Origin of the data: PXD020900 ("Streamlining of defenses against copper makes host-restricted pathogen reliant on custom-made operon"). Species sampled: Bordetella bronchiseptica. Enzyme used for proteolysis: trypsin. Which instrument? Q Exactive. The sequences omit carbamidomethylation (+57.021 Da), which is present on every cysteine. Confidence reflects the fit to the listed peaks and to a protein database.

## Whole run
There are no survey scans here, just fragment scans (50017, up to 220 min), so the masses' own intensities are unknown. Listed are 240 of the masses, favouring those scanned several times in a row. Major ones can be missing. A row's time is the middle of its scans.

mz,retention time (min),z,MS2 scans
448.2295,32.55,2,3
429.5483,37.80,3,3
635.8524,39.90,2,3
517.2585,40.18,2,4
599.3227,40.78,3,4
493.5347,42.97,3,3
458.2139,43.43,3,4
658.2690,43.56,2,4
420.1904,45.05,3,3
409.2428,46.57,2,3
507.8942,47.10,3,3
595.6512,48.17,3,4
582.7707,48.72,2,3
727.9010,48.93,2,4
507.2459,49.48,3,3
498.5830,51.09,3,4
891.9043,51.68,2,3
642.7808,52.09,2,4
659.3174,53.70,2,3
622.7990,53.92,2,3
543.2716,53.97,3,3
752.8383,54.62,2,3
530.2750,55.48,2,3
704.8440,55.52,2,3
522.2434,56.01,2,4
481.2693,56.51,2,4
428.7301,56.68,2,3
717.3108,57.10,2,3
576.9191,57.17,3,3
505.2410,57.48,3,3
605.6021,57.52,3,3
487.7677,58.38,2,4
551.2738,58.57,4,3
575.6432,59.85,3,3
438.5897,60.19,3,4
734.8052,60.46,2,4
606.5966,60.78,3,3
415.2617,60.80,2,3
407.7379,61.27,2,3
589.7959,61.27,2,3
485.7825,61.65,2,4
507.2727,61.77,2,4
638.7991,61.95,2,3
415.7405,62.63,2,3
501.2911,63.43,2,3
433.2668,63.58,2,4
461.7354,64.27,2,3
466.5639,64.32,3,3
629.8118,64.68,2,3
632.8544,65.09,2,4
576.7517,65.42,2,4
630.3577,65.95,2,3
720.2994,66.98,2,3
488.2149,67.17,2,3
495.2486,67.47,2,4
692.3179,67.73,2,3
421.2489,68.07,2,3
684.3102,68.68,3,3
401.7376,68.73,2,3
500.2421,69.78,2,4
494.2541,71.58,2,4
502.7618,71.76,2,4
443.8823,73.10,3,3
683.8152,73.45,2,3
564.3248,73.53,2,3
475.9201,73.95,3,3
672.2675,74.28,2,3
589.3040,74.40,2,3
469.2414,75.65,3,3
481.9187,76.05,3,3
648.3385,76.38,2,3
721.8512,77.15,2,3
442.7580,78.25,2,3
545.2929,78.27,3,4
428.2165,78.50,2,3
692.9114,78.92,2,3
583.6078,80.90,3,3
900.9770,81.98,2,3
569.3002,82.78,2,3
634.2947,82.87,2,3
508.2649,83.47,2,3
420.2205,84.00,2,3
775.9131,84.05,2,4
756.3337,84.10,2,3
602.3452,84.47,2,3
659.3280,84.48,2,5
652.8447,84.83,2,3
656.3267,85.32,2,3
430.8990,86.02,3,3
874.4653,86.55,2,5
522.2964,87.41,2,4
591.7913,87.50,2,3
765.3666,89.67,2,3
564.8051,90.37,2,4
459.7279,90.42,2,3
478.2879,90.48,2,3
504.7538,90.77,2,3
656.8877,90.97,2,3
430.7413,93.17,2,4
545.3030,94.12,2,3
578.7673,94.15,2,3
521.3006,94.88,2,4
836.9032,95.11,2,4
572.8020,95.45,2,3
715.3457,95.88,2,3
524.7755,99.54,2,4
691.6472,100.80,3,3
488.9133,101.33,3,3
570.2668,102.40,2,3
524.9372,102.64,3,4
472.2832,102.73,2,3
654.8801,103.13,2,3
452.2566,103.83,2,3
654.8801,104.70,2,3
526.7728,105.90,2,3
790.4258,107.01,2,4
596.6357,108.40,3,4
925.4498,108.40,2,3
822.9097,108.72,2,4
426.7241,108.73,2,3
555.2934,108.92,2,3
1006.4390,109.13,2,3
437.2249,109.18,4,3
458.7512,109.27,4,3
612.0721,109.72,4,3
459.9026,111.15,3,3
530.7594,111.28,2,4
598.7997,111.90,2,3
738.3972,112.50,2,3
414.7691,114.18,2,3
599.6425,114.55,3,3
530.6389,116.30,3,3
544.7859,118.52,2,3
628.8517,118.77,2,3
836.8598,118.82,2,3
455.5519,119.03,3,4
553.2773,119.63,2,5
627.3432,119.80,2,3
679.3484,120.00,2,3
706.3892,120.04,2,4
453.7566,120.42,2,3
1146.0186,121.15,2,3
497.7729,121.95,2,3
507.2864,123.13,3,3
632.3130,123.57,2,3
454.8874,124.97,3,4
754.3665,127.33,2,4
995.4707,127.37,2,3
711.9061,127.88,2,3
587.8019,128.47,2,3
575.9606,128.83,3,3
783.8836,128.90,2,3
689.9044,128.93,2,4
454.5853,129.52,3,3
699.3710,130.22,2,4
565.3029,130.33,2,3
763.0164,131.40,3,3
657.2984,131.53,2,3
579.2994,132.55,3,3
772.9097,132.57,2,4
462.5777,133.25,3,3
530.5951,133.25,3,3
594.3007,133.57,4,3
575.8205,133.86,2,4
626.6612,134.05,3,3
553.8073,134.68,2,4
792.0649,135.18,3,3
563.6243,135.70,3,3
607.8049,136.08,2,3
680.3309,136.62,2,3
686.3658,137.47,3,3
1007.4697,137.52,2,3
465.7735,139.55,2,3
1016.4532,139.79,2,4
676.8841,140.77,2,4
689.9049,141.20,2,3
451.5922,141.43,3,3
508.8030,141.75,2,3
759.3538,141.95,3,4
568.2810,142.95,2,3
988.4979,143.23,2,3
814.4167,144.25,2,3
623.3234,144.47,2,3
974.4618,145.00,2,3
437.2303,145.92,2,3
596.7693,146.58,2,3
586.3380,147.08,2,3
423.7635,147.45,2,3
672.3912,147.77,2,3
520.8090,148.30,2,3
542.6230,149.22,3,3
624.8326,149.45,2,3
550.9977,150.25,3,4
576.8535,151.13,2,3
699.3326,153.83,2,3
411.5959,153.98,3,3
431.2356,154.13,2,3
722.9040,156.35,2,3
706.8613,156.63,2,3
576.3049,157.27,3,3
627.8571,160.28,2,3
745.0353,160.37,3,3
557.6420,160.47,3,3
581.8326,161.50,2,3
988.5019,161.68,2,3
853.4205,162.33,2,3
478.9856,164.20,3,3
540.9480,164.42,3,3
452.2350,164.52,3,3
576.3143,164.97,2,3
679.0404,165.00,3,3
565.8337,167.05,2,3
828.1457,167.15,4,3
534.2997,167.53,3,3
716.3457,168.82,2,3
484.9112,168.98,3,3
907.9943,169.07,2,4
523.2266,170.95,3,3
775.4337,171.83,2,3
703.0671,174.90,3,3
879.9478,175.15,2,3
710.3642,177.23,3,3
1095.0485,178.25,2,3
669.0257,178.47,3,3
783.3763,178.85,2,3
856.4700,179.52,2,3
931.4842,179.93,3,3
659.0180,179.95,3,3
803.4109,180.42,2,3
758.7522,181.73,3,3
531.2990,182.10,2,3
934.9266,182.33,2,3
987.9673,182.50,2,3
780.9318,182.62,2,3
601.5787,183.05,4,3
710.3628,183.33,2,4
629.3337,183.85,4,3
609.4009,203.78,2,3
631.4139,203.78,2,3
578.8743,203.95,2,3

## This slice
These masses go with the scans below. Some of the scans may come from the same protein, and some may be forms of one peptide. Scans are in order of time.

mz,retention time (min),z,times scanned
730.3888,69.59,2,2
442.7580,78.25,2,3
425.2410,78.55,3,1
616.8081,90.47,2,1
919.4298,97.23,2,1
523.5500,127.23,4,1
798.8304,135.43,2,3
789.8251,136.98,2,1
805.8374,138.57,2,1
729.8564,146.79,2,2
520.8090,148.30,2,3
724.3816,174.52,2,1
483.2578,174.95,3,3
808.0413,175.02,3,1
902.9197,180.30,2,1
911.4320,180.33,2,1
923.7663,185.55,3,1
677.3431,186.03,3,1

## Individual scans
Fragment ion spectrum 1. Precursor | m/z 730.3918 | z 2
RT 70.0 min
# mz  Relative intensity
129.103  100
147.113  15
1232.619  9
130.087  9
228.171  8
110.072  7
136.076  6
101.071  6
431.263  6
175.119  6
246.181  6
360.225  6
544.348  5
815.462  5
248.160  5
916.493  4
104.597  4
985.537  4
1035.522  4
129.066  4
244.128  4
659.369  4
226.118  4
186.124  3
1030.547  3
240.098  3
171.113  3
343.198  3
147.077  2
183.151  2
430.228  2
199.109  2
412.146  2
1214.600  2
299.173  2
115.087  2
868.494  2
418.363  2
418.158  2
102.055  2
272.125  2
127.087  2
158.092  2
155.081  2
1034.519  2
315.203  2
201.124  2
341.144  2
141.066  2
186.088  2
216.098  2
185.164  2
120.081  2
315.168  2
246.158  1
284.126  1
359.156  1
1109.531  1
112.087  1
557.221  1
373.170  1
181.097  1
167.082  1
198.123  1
Fragment ions: 147.113 -> y1 +K, 246.181 -> y2 +V, 360.225 -> y3 +N, 431.263 -> y4 +A, 544.348 -> y5 +I, 659.369 -> y6 +D, 815.462 -> y8 +GV, 916.493 -> y9 +T, 1030.547 -> y10 +N, 1232.619 -> y12 +SD, 228.171 -> b2 +VK, 315.203 -> b3 +S, 430.228 -> b4 +D, 1214.600 -> b12, 129.103 -> y1-H2O, 130.087 -> y1-NH3, 343.198 -> y3-NH3, 272.125 -> internal GVD, 299.173 -> internal IAN, 373.170 -> internal TGVD, 418.158 -> internal SDNT
Match: VKSDNTGVDIANVK
Estimated probability: 0.99
Protein: Electron transfer flavoprotein subunit beta (etfB, A0A0H3LQN4)

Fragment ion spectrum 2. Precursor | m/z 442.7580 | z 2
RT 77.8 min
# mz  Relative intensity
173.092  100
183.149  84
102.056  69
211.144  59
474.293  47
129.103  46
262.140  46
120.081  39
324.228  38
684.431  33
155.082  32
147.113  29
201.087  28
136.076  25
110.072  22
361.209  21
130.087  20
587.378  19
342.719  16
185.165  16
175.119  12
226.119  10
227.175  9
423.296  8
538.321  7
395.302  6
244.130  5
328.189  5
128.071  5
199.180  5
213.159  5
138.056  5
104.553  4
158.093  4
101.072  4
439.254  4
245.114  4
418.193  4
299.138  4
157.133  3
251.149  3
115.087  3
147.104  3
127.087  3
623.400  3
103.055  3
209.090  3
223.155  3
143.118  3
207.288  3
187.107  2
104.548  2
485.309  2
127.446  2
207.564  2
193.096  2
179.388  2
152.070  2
Fragment ions: 147.113 -> y1 +K, 262.140 -> y2 +D, 361.209 -> y3 +V, 474.293 -> y4 +L, 587.378 -> y5 +I, 684.431 -> y6 +P, 342.719 -> y6++, 201.087 -> b2 +AE, 129.103 -> y1-H2O, 130.087 -> y1-NH3, 244.130 -> y2-H2O, 245.114 -> y2-NH3, 173.092 -> a2, 324.228 -> internal PIL, 328.189 -> internal LVD, 423.296 -> internal PILV, 538.321 -> internal PILVD, 102.056 -> immonium E
Match: AEPILVDK
Estimated probability: 0.99
Protein: Thioredoxin reductase (trxB, A0A0H3LZB7)

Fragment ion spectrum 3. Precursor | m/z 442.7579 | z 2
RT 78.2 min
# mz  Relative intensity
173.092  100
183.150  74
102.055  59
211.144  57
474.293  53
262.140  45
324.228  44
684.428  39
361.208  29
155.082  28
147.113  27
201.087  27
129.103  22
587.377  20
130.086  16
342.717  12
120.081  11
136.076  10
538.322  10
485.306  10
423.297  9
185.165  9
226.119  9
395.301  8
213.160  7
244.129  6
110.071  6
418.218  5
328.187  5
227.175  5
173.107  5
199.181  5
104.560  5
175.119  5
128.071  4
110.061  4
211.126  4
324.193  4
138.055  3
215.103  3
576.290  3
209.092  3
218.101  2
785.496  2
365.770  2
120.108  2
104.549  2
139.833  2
The same precursor as scan 2. Recurring here: scan 2's b2, y1, y2, y3, y4, y5, y6 and y6++.
Fragment ions: 147.113 -> y1 +K, 262.140 -> y2 +D, 361.208 -> y3 +V, 474.293 -> y4 +L, 587.377 -> y5 +I, 684.428 -> y6 +P, 342.717 -> y6++, 201.087 -> b2 +AE, 129.103 -> y1-H2O, 130.086 -> y1-NH3, 244.129 -> y2-H2O, 173.092 -> a2, 183.150 -> internal PI-CO, 185.165 -> internal LV-CO, 199.181 -> internal IL-CO, 211.144 -> internal PI, 213.160 -> internal LV, 215.103 -> internal VD, 227.175 -> internal IL, 324.228 -> internal PIL, 328.187 -> internal LVD, 423.297 -> internal PILV, 538.322 -> internal PILVD, 102.055 -> immonium E
Match: AEPILVDK
Estimated probability: 0.99
Protein: Thioredoxin reductase (trxB, A0A0H3LZB7)

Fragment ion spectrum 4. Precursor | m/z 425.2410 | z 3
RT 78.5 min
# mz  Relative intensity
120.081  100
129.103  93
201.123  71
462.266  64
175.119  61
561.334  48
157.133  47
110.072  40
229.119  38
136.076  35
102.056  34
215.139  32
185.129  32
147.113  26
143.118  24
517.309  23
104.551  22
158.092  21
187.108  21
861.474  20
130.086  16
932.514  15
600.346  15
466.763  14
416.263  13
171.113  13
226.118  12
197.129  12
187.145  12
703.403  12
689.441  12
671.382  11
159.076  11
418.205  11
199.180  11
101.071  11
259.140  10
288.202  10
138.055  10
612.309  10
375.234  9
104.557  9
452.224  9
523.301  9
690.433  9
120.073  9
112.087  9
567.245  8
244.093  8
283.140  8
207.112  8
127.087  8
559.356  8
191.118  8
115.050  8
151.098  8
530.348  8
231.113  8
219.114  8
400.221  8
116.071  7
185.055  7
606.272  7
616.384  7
Fragment ions: 175.119 -> y1 +R, 375.234 -> y3 +VT, 462.266 -> y4 +S, 561.334 -> y5 +V, 689.441 -> y6 +K, 861.474 -> y8 +GD, 932.514 -> y9 +A, 466.763 -> y9++, 523.301 -> y10++ +L, 229.119 -> b2 +VE, 158.092 -> y1-NH3, 259.140 -> y2-NH3, 201.123 -> a2, 244.093 -> internal AGD, 400.221 -> internal GDKV, 102.056 -> immonium E, 112.087 -> immonium R-NH3
Match: VELAGDKVSVTR
Estimated probability: 0.99
Protein: Electron transfer flavoprotein subunit beta (etfB, A0A0H3LQN4)

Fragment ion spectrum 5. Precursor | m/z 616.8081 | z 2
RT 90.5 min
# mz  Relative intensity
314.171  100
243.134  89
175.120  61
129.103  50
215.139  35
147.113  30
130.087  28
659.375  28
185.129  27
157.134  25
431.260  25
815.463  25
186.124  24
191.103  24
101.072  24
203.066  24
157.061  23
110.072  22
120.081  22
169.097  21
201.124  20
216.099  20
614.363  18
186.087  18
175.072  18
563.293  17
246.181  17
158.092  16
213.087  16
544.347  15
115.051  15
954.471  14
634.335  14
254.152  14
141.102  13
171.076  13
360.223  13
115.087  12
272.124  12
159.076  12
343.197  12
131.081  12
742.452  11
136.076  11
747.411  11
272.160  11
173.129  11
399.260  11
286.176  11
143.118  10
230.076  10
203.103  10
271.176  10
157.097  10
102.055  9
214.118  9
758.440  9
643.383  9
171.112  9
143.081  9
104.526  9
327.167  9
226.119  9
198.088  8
Against scan 1, the neutral mass is about 227.17 Da lighter. The peaks in common include that scan's y1, y2, y3, y4, y5, y6 and y8. Moved by the same mass: that scan's b4 to 203.066 (b2 here).
Fragment ions: 147.113 -> y1 +K, 246.181 -> y2 +V, 360.223 -> y3 +N, 431.260 -> y4 +A, 544.347 -> y5 +I, 659.375 -> y6 +D, 758.440 -> y7 +V, 815.463 -> y8 +G, 203.066 -> b2 +SD, 129.103 -> y1-H2O, 130.087 -> y1-NH3, 343.197 -> y3-NH3, 175.072 -> a2
Match: SDNTGVDIANVK
Estimated probability: 0.99
Protein: Electron transfer flavoprotein subunit beta (etfB, A0A0H3LQN4)

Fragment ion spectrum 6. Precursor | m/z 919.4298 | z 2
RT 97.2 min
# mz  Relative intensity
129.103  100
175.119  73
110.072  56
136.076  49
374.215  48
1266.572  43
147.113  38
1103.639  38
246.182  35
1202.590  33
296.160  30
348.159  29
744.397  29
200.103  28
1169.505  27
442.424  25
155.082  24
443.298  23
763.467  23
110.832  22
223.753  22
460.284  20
Fragment ions: 175.119 -> y1 +R, 374.215 -> y3 +AQ, 744.397 -> y7, 200.103 -> b2 +QA, 296.160 -> b3-NH3
Match: QAITSAGTGCM[+15.9949]AALDAQR
Estimated probability: 0.90
Protein: Thioredoxin reductase (trxB, A0A0H3LZB7)

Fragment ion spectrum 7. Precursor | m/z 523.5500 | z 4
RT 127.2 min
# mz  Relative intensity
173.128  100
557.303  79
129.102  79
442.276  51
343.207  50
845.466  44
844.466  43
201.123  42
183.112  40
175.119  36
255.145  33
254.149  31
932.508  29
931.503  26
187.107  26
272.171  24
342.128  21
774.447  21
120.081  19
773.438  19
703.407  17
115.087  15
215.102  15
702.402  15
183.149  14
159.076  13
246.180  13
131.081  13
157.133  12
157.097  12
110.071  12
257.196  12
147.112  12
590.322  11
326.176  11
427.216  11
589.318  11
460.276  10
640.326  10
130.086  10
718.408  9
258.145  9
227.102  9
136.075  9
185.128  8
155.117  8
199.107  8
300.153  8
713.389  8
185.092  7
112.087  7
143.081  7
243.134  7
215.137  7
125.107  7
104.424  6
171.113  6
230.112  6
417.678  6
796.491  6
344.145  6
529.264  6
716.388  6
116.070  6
Fragment ions: 175.119 -> y1 +R, 272.171 -> y2 +P, 343.207 -> y3 +A, 442.276 -> y4 +V, 557.303 -> y5 +D, 713.389 -> y7 +GV, 257.196 -> b2 +KK, 129.102 -> b2++, 796.491 -> b7, 718.408 -> b13++, 255.145 -> y2-NH3, 342.128 -> internal PED, 427.216 -> internal PLDT, 112.087 -> immonium R-NH3
Match: KKPLDTIKPEDLGVDVAPR
Estimated probability: 0.99
Protein: Electron transfer flavoprotein subunit beta (etfB, A0A0H3LQN4)

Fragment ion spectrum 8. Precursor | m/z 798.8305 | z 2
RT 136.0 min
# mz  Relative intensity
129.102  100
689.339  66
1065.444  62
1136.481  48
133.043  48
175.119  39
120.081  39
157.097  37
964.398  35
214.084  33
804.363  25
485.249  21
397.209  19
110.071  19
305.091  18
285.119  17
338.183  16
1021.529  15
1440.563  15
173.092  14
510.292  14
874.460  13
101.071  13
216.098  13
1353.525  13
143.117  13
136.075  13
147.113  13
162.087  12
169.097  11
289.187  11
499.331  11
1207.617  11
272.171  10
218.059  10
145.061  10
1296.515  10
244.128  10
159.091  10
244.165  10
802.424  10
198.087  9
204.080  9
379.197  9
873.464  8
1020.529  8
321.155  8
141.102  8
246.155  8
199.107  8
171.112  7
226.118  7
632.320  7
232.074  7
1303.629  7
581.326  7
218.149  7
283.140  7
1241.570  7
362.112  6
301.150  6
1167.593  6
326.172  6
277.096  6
Fragment ions: 175.119 -> y1 +R, 338.183 -> y2 +Y, 485.249 -> y3 +F, 632.320 -> y4 +F, 689.339 -> y5 +G, 804.363 -> y6 +D, 964.398 -> y7 +C, 1065.444 -> y8 +T, 1136.481 -> y9 +A, 1296.515 -> y10 +C, 1353.525 -> y11 +G, 1440.563 -> y12 +S, 157.097 -> b2 +GV, 244.128 -> b3 +S, 301.150 -> b4 +G, 321.155 -> y2-NH3, 226.118 -> b3-H2O, 283.140 -> b4-H2O, 129.102 -> a2, 145.061 -> internal SG, 204.080 -> internal CA-CO, 218.059 -> internal GC, 232.074 -> internal CA, 305.091 -> internal SGC, 120.081 -> immonium F, 133.043 -> immonium C(cam), 136.075 -> immonium Y
Match: GVSGCATCDGFFYR
Estimated probability: 0.99
Protein: Thioredoxin reductase (trxB, A0A0H3LZB7)
Probable co-eluting peptide: ATSQWFAGMDVKPR/2 at m/z 797.40, with 173.092 -> b2, 272.171 -> y2, 499.331 -> y4, 802.424 -> y7, 873.464 -> y8, 1020.529 -> y9

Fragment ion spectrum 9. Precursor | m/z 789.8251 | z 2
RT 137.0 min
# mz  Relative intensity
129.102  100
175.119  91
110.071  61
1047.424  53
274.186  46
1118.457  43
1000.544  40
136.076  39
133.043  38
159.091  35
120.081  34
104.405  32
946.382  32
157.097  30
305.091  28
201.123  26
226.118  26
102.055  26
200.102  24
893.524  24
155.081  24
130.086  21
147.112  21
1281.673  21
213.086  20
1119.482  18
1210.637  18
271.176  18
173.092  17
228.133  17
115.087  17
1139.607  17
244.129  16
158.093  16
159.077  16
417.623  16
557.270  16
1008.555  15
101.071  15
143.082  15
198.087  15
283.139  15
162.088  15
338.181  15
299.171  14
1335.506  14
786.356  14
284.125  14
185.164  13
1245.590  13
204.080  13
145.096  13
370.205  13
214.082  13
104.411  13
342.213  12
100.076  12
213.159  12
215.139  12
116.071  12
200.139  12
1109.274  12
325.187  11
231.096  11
Relative to scan 8, this peptide measures about 18.01 Da lighter. Shared peaks include that scan's b2, b3, y1 and y2. Shifted by that mass: scan 8's y6 to 786.356, y7 to 946.382, y8 to 1047.424, y9 to 1118.457, y11 to 1335.506.
Fragment ions: 175.119 -> y1 +R, 338.181 -> y2 +Y, 786.356 -> y6, 946.382 -> y7 +C, 1047.424 -> y8 +T, 1118.457 -> y9 +A, 1335.506 -> y11 +GC, 157.097 -> b2 +GV, 244.129 -> b3 +S, 158.093 -> y1-NH3, 226.118 -> b3-H2O, 283.139 -> b4-H2O, 129.102 -> a2, 305.091 -> internal SGC, 120.081 -> immonium F, 133.043 -> immonium C(cam), 136.076 -> immonium Y
Match: GVSGCATCD[-18.0106]GFFYR
Estimated probability: 0.85
Protein: Thioredoxin reductase (trxB, A0A0H3LZB7)

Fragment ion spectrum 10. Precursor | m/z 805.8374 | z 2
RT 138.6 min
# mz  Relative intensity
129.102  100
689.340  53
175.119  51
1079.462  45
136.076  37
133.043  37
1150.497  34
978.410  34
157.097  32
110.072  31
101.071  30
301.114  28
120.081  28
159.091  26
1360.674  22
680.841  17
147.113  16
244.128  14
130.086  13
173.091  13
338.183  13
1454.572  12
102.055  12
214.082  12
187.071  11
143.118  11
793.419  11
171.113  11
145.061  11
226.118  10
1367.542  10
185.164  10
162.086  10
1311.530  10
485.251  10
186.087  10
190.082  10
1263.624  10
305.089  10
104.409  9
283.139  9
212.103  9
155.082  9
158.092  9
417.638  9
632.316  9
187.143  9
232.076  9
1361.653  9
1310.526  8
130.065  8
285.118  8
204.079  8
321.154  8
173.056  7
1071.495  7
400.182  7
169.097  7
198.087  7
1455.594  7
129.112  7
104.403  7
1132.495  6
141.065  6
Fragment ions: none
Match: unknown

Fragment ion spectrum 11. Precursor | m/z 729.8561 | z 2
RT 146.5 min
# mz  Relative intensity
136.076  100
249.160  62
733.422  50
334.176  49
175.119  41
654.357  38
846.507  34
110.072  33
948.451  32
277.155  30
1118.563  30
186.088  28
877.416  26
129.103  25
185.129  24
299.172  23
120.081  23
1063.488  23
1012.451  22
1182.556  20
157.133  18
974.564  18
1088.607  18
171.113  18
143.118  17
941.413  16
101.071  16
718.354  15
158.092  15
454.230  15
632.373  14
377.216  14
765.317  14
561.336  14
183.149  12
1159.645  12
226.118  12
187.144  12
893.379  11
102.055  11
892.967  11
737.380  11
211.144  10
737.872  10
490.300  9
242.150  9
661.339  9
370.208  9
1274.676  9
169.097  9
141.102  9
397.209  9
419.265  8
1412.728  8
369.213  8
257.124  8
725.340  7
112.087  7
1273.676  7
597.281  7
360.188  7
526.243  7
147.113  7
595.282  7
Fragment ions: 175.119 -> y1 +R, 526.243 -> y4 +FM[+15.9949]G, 597.281 -> y5 +A, 725.340 -> y6 +Q, 941.413 -> y8 +SE, 1012.451 -> y9 +A, 1182.556 -> y11 +GL, 277.155 -> b2 +YL, 334.176 -> b3 +G, 158.092 -> y1-NH3, 661.339 -> y6-CH4SO, 877.416 -> y8-CH4SO, 948.451 -> y9-CH4SO, 1118.563 -> y11-CH4SO, 249.160 -> a2, 242.150 -> internal GLA, 101.071 -> immonium Q, 102.055 -> immonium E, 112.087 -> immonium R-NH3, 120.081 -> immonium F, 136.076 -> immonium Y
Match: YLGLASEQAFM[+15.9949]GR
Estimated probability: 0.99
Protein: Thioredoxin reductase (trxB, A0A0H3LZB7)
Probable co-eluting peptide: IANANQLTAALTTR/2 at m/z 729.41, with 185.129 -> b2, 299.172 -> b3, 370.208 -> b4, 377.216 -> y3, 490.300 -> y4, 561.336 -> y5, 632.373 -> y6, 733.422 -> y7, 846.507 -> y8, 974.564 -> y9, 1088.607 -> y10, 1159.645 -> y11

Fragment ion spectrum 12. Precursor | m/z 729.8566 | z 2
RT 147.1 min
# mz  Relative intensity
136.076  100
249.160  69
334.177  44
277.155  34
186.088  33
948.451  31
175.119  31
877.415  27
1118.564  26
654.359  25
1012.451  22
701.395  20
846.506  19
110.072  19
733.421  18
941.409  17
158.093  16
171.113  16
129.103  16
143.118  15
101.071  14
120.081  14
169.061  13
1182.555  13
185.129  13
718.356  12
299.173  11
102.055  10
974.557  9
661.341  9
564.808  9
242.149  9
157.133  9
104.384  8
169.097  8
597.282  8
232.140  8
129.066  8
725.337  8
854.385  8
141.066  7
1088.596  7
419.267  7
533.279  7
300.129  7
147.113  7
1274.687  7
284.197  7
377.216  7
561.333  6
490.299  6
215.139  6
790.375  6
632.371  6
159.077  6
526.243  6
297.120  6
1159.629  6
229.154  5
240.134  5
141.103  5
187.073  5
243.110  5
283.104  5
The same precursor as scan 11. The peaks in common include that scan's b3, y1, y4, y5, y6, y8, y9 and y11.
Fragment ions: 175.119 -> y1 +R, 232.140 -> y2 +G, 526.243 -> y4 +FM[+15.9949], 597.282 -> y5 +A, 725.337 -> y6 +Q, 854.385 -> y7 +E, 941.409 -> y8 +S, 1012.451 -> y9 +A, 1182.555 -> y11 +GL, 277.155 -> b2 +YL, 334.177 -> b3 +G, 158.093 -> y1-NH3, 533.279 -> y5-CH4SO, 661.341 -> y6-CH4SO, 877.415 -> y8-CH4SO, 948.451 -> y9-CH4SO, 1118.564 -> y11-CH4SO, 249.160 -> a2, 141.066 -> internal AS-H2O, 143.118 -> internal LG-CO, 159.077 -> internal AS, 171.113 -> internal LG, 242.149 -> internal GLA, 284.197 -> internal LGL, 101.071 -> immonium Q, 102.055 -> immonium E, 120.081 -> immonium F, 136.076 -> immonium Y
Match: YLGLASEQAFM[+15.9949]GR
Estimated probability: 0.99
Protein: Thioredoxin reductase (trxB, A0A0H3LZB7)
Probable co-eluting peptide: IANANQLTAALTTR/2 at m/z 729.41, with 185.129 -> b2, 299.173 -> b3, 377.216 -> y3, 490.299 -> y4, 561.333 -> y5, 632.371 -> y6, 733.421 -> y7, 846.506 -> y8, 974.557 -> y9

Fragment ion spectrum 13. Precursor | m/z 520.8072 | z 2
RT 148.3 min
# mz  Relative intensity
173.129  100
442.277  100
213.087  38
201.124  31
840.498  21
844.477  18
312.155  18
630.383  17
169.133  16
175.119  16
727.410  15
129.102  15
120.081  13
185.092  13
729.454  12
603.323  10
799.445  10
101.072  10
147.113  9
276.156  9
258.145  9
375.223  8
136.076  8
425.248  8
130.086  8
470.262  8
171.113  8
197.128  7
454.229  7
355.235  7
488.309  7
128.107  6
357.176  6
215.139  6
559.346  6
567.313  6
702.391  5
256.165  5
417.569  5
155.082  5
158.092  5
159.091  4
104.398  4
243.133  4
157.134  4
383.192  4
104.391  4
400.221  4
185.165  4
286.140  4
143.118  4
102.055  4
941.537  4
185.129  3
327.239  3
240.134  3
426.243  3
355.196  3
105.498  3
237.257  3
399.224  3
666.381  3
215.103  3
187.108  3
Fragment ions: 147.113 -> y1 +K, 276.156 -> y2 +E, 375.223 -> y3 +V, 488.309 -> y4 +L, 559.346 -> y5 +A, 630.383 -> y6 +A, 729.454 -> y7 +V, 844.477 -> y8 +D, 941.537 -> y9 +P, 197.128 -> b2 +VP, 312.155 -> b3 +D, 666.381 -> b7, 129.102 -> y1-H2O, 130.086 -> y1-NH3, 258.145 -> y2-H2O, 169.133 -> a2, 256.165 -> internal AAL, 286.140 -> internal DVA, 355.235 -> internal VAAL, 357.176 -> internal DVAA, 383.192 -> internal PDVA, 454.229 -> internal PDVAA, 567.313 -> internal PDVAAL, 102.055 -> immonium E
Match: VPDVAALVEK
Estimated probability: 0.90
Protein: Electron transfer flavoprotein subunit beta (etfB, A0A0H3LQN4)

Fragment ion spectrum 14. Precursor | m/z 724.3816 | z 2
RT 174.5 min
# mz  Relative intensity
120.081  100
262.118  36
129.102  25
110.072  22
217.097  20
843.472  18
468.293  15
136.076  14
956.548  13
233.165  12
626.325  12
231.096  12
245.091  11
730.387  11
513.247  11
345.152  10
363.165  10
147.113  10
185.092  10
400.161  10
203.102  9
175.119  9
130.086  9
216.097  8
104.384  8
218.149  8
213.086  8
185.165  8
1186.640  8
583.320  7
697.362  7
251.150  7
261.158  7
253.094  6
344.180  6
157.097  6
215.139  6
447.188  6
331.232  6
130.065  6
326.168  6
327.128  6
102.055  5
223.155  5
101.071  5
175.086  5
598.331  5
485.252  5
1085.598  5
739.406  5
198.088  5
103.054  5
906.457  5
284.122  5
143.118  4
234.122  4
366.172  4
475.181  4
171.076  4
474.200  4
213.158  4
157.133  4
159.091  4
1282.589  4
Fragment ions: 147.113 -> y1 +K, 218.149 -> y2 +A, 331.232 -> y3 +I, 468.293 -> y4 +H, 583.320 -> y5 +D, 730.387 -> y6 +F, 843.472 -> y7 +L, 956.548 -> y8 +I, 1085.598 -> y9 +E, 1186.640 -> y10 +T, 262.118 -> b2 +FN, 363.165 -> b3 +T, 129.102 -> y1-H2O, 130.086 -> y1-NH3, 245.091 -> b2-NH3, 345.152 -> b3-H2O, 474.200 -> b4-H2O, 475.181 -> b4-NH3, 234.122 -> a2, 198.088 -> internal NT-H2O, 203.102 -> internal TE-CO, 213.086 -> internal TE-H2O, 216.097 -> internal NT, 223.155 -> internal HI-CO, 231.096 -> internal TE, 233.165 -> internal LF-CO, 251.150 -> internal HI, 253.094 -> internal DH, 261.158 -> internal LF, 326.168 -> internal TEI-H2O, 344.180 -> internal TEI, 400.161 -> internal FDH, 513.247 -> internal LFDH, 102.055 -> immonium E, 110.072 -> immonium H, 120.081 -> immonium F
Match: FNTEILFDHIAK
Estimated probability: 0.99
Protein: Thioredoxin reductase (trxB, A0A0H3LZB7)

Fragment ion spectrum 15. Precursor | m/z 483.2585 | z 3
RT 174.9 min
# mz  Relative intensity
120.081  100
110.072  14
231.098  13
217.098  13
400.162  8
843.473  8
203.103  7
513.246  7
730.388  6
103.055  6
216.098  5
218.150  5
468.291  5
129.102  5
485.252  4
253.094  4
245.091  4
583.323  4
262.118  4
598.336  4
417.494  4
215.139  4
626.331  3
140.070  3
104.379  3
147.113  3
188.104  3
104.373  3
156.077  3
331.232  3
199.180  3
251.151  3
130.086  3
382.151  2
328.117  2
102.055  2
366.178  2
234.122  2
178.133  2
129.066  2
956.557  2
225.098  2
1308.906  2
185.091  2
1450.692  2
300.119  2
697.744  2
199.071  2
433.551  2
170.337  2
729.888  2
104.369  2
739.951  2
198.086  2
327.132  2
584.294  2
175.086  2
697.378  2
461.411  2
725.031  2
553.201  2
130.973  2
The same neutral mass as scan 14, at another charge and at about the same time. Recurring here: that scan's y1, y2, y3, y4, y5, y6, y7 and y8.
Fragment ions: 147.113 -> y1 +K, 218.150 -> y2 +A, 331.232 -> y3 +I, 468.291 -> y4 +H, 583.323 -> y5 +D, 730.388 -> y6 +F, 843.473 -> y7 +L, 956.557 -> y8 +I, 262.118 -> b2 +FN, 129.102 -> y1-H2O, 130.086 -> y1-NH3, 245.091 -> b2-NH3, 234.122 -> a2, 188.104 -> internal NT-CO, 198.086 -> internal NT-H2O, 203.103 -> internal TE-CO, 216.098 -> internal NT, 225.098 -> internal DH-CO, 231.098 -> internal TE, 251.151 -> internal HI, 253.094 -> internal DH, 366.178 -> internal DHI, 400.162 -> internal FDH, 513.246 -> internal LFDH, 102.055 -> immonium E, 110.072 -> immonium H, 120.081 -> immonium F
Match: FNTEILFDHIAK
Estimated probability: 0.99
Protein: Thioredoxin reductase (trxB, A0A0H3LZB7)

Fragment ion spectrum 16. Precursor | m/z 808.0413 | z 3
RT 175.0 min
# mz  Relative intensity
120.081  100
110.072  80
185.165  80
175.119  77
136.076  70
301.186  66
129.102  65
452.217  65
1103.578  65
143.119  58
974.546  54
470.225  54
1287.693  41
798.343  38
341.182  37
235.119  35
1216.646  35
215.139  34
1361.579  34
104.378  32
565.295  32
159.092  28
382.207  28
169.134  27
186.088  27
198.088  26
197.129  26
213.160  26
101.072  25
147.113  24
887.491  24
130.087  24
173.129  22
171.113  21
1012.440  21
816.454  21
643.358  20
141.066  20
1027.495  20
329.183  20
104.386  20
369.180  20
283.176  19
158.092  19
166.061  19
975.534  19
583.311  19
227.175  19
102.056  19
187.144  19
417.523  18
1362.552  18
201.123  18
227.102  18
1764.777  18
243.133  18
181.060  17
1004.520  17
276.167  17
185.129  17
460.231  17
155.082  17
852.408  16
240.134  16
Fragment ions: none
Match: unidentified
Several fragments fit a peptide of similar m/z: GTGIALESATDLQAIR/2 at m/z 808.43, with 175.119 -> y1, 329.183 -> b4, 816.454 -> y7, 887.491 -> y8, 1216.646 -> y11, 1287.693 -> y12

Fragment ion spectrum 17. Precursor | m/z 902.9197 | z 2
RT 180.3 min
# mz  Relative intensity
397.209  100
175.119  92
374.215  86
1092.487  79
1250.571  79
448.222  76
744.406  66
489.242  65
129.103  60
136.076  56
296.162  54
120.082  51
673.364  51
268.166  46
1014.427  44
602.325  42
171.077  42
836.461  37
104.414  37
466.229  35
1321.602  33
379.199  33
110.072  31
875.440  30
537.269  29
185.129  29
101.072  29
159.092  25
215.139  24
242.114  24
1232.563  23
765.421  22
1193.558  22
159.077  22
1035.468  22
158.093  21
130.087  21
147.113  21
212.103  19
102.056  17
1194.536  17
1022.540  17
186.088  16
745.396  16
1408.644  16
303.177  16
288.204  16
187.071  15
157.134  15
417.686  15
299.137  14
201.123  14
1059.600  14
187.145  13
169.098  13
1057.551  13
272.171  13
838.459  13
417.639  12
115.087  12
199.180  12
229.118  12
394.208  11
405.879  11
Relative to scan 6, the neutral mass is about 33.02 Da lighter. Shared peaks include scan 6's y1, y3 and y7.
Fragment ions: 175.119 -> y1 +R, 303.177 -> y2 +Q, 374.215 -> y3 +A, 489.242 -> y4 +D, 602.325 -> y5 +L, 673.364 -> y6 +A, 744.406 -> y7 +A, 875.440 -> y8 +M, 1035.468 -> y9 +C, 1092.487 -> y10 +G, 1193.558 -> y11 +T, 1250.571 -> y12 +G, 1321.602 -> y13 +A, 1408.644 -> y14 +S, 296.162 -> b3 +[-17.0265]-QAI, 397.209 -> b4 +T, 158.093 -> y1-NH3, 1232.563 -> y12-H2O, 379.199 -> b4-H2O, 466.229 -> b5-H2O, 537.269 -> b6-H2O, 268.166 -> a3, 157.134 -> internal AI-CO, 159.077 -> internal SA, 185.129 -> internal AI, 187.071 -> internal DA, 187.145 -> internal IT-CO, 201.123 -> internal LD-CO, 215.139 -> internal IT, 229.118 -> internal LD, 101.072 -> immonium Q
Match: [-17.0265]-QAITSAGTGCMAALDAQR
Estimated probability: 0.99
Protein: Thioredoxin reductase (trxB, A0A0H3LZB7)

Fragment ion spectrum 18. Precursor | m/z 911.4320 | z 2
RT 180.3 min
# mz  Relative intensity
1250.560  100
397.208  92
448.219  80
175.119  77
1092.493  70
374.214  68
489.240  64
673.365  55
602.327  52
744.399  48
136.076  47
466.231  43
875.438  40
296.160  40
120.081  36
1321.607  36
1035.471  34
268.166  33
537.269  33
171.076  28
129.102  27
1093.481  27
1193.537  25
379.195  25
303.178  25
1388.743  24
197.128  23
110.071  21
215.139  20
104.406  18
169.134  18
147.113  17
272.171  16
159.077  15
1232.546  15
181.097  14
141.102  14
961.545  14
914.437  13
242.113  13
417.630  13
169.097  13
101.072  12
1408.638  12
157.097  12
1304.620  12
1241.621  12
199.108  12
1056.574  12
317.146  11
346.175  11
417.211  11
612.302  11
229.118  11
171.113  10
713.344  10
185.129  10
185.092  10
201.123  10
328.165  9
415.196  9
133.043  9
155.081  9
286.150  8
Against scan 6, this peptide measures about 16.00 Da lighter. Recurring here: that scan's y1, y3 and y7.
Fragment ions: 175.119 -> y1 +R, 303.178 -> y2 +Q, 374.214 -> y3 +A, 489.240 -> y4 +D, 602.327 -> y5 +L, 673.365 -> y6 +A, 744.399 -> y7 +A, 875.438 -> y8 +M, 1035.471 -> y9 +C, 1092.493 -> y10 +G, 1193.537 -> y11 +T, 1250.560 -> y12 +G, 1321.607 -> y13 +A, 1408.638 -> y14 +S, 286.150 -> y2-NH3, 1232.546 -> y12-H2O, 296.160 -> b3-NH3, 397.208 -> b4-NH3, 612.302 -> b7-NH3, 713.344 -> b8-NH3, 101.072 -> a1, 159.077 -> internal SA, 185.129 -> internal AI, 197.128 -> internal IT-H2O, 201.123 -> internal LD-CO, 215.139 -> internal IT, 229.118 -> internal LD, 317.146 -> internal TSAG, 133.043 -> immonium C(cam)
Match: QAITSAGTGCMAALDAQR
Estimated probability: 0.99
Protein: Thioredoxin reductase (trxB, A0A0H3LZB7)

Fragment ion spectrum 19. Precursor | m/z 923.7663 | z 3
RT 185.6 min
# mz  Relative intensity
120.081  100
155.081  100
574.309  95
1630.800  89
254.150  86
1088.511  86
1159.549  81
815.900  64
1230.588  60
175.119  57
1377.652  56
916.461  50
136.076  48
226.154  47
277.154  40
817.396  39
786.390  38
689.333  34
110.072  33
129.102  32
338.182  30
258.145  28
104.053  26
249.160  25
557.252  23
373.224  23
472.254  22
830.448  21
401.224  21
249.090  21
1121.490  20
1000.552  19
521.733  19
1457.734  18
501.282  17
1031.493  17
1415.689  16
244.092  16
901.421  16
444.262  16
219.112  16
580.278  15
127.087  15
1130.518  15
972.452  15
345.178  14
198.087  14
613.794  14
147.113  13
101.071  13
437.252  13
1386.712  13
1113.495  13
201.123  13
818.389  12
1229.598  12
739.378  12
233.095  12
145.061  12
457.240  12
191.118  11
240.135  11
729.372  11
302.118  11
Fragment ions: 175.119 -> y1 +R, 338.182 -> y2 +Y, 437.252 -> y3 +V, 574.309 -> y4 +H, 689.333 -> y5 +D, 817.396 -> y6 +Q, 916.461 -> y7 +V, 1031.493 -> y8 +D, 1088.511 -> y9 +G, 1159.549 -> y10 +A, 580.278 -> y10++, 1230.588 -> y11 +A, 1377.652 -> y12 +F, 1630.800 -> y15 +PGV, 815.900 -> y15++, 145.061 -> b2 +SG, 258.145 -> b3 +L, 345.178 -> b4 +S, 240.135 -> b3-H2O, 1121.490 -> b12-H2O, 127.087 -> internal PG-CO, 155.081 -> internal PG, 191.118 -> internal FA-CO, 201.123 -> internal LS, 219.112 -> internal FA, 244.092 -> internal QD, 249.090 -> internal TM[+15.9949], 254.150 -> internal VPG, 472.254 -> internal PGVFA, 101.071 -> immonium Q, 104.053 -> immonium M, 110.072 -> immonium H, 120.081 -> immonium F, 136.076 -> immonium Y
Match: SGLSGMATM[+15.9949]TSVPGVFAAGDVQDHVYR
Estimated probability: 0.55
Other candidates: SGLSGM[+15.9949]ATMTSVPGVFAAGDVQDHVYR 0.45
The peaks do not settle the modification site.
Protein: Thioredoxin reductase (trxB, A0A0H3LZB7)

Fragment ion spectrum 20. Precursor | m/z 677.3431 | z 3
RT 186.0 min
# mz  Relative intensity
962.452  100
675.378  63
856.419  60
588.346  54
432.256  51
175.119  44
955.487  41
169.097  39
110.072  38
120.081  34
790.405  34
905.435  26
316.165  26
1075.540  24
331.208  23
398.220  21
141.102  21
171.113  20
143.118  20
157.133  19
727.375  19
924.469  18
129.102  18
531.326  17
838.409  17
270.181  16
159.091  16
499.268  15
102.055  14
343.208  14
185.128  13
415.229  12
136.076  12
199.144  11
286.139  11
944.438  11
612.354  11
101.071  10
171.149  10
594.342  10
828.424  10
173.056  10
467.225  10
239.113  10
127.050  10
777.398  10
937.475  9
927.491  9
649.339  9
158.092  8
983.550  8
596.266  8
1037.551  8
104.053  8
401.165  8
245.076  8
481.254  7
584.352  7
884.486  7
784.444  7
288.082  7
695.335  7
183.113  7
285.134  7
Fragment ions: 175.119 -> y1 +R, 331.208 -> y3 +GV, 432.256 -> y4 +T, 531.326 -> y5 +V, 588.346 -> y6 +G, 675.378 -> y7 +S, 790.405 -> y8 +D, 905.435 -> y9 +D, 962.452 -> y10 +G, 1075.540 -> y11 +L, 398.220 -> b3 +LFH, 499.268 -> b4 +T, 612.354 -> b5 +L, 727.375 -> b6 +D, 856.419 -> b7 +E, 955.487 -> b8 +V, 158.092 -> y1-NH3, 415.229 -> y4-NH3, 944.438 -> y10-H2O, 481.254 -> b4-H2O, 594.342 -> b5-H2O, 838.409 -> b7-H2O, 937.475 -> b8-H2O, 584.352 -> a5, 828.424 -> a7, 927.491 -> a8, 143.118 -> internal LG-CO, 171.113 -> internal LG, 173.056 -> internal GD, 239.113 -> internal HT, 245.076 -> internal DE, 270.181 -> internal VLG, 285.134 -> internal FH, 286.139 -> internal LGD, 288.082 -> internal GDD, 401.165 -> internal LGDD, 467.225 -> internal HTLD, 102.055 -> immonium E, 110.072 -> immonium H, 120.081 -> immonium F
Match: LFHTLDEVLGDDSGVTGVR
Estimated probability: 0.99
Protein: Thioredoxin reductase (trxB, A0A0H3LZB7)

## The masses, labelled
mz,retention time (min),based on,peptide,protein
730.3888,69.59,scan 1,VKSDNTGVDIANVK,etfB
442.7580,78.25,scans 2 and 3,AEPILVDK,trxB
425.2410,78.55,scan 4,VELAGDKVSVTR,etfB
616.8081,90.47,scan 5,SDNTGVDIANVK,etfB
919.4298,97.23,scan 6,QAITSAGTGCM[+15.9949]AALDAQR,trxB
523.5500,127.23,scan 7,KKPLDTIKPEDLGVDVAPR,etfB
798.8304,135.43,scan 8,GVSGCATCDGFFYR,trxB
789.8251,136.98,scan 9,GVSGCATCD[-18.0106]GFFYR,trxB
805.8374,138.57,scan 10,not assigned,-
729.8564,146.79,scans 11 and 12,YLGLASEQAFM[+15.9949]GR,trxB
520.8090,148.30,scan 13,VPDVAALVEK,etfB
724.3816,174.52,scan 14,FNTEILFDHIAK,trxB
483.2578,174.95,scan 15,FNTEILFDHIAK,trxB
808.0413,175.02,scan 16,not assigned,-
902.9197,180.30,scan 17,[-17.0265]-QAITSAGTGCMAALDAQR,trxB
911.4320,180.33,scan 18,QAITSAGTGCMAALDAQR,trxB
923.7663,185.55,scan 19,SGLSGMATM[+15.9949]TSVPGVFAAGDVQDHVYR (site uncertain),trxB
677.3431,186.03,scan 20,LFHTLDEVLGDDSGVTGVR,trxB

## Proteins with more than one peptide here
- Scans 1, 4, 5, 7 and 13: 5 peptides of Electron transfer flavoprotein subunit beta (etfB, A0A0H3LQN4). These scans cover residues 19-32, 146-157, 196-214 and 232-241 of its 251 residues.
- Scans 2, 3, 6, 8, 9, 11, 12, 14, 15, 17, 18, 19 and 20: 7 peptides of Thioredoxin reductase (trxB, A0A0H3LZB7). These scans cover residues 76-87, 120-146, 184-191, 205-223 and 268-312 of its 319 residues.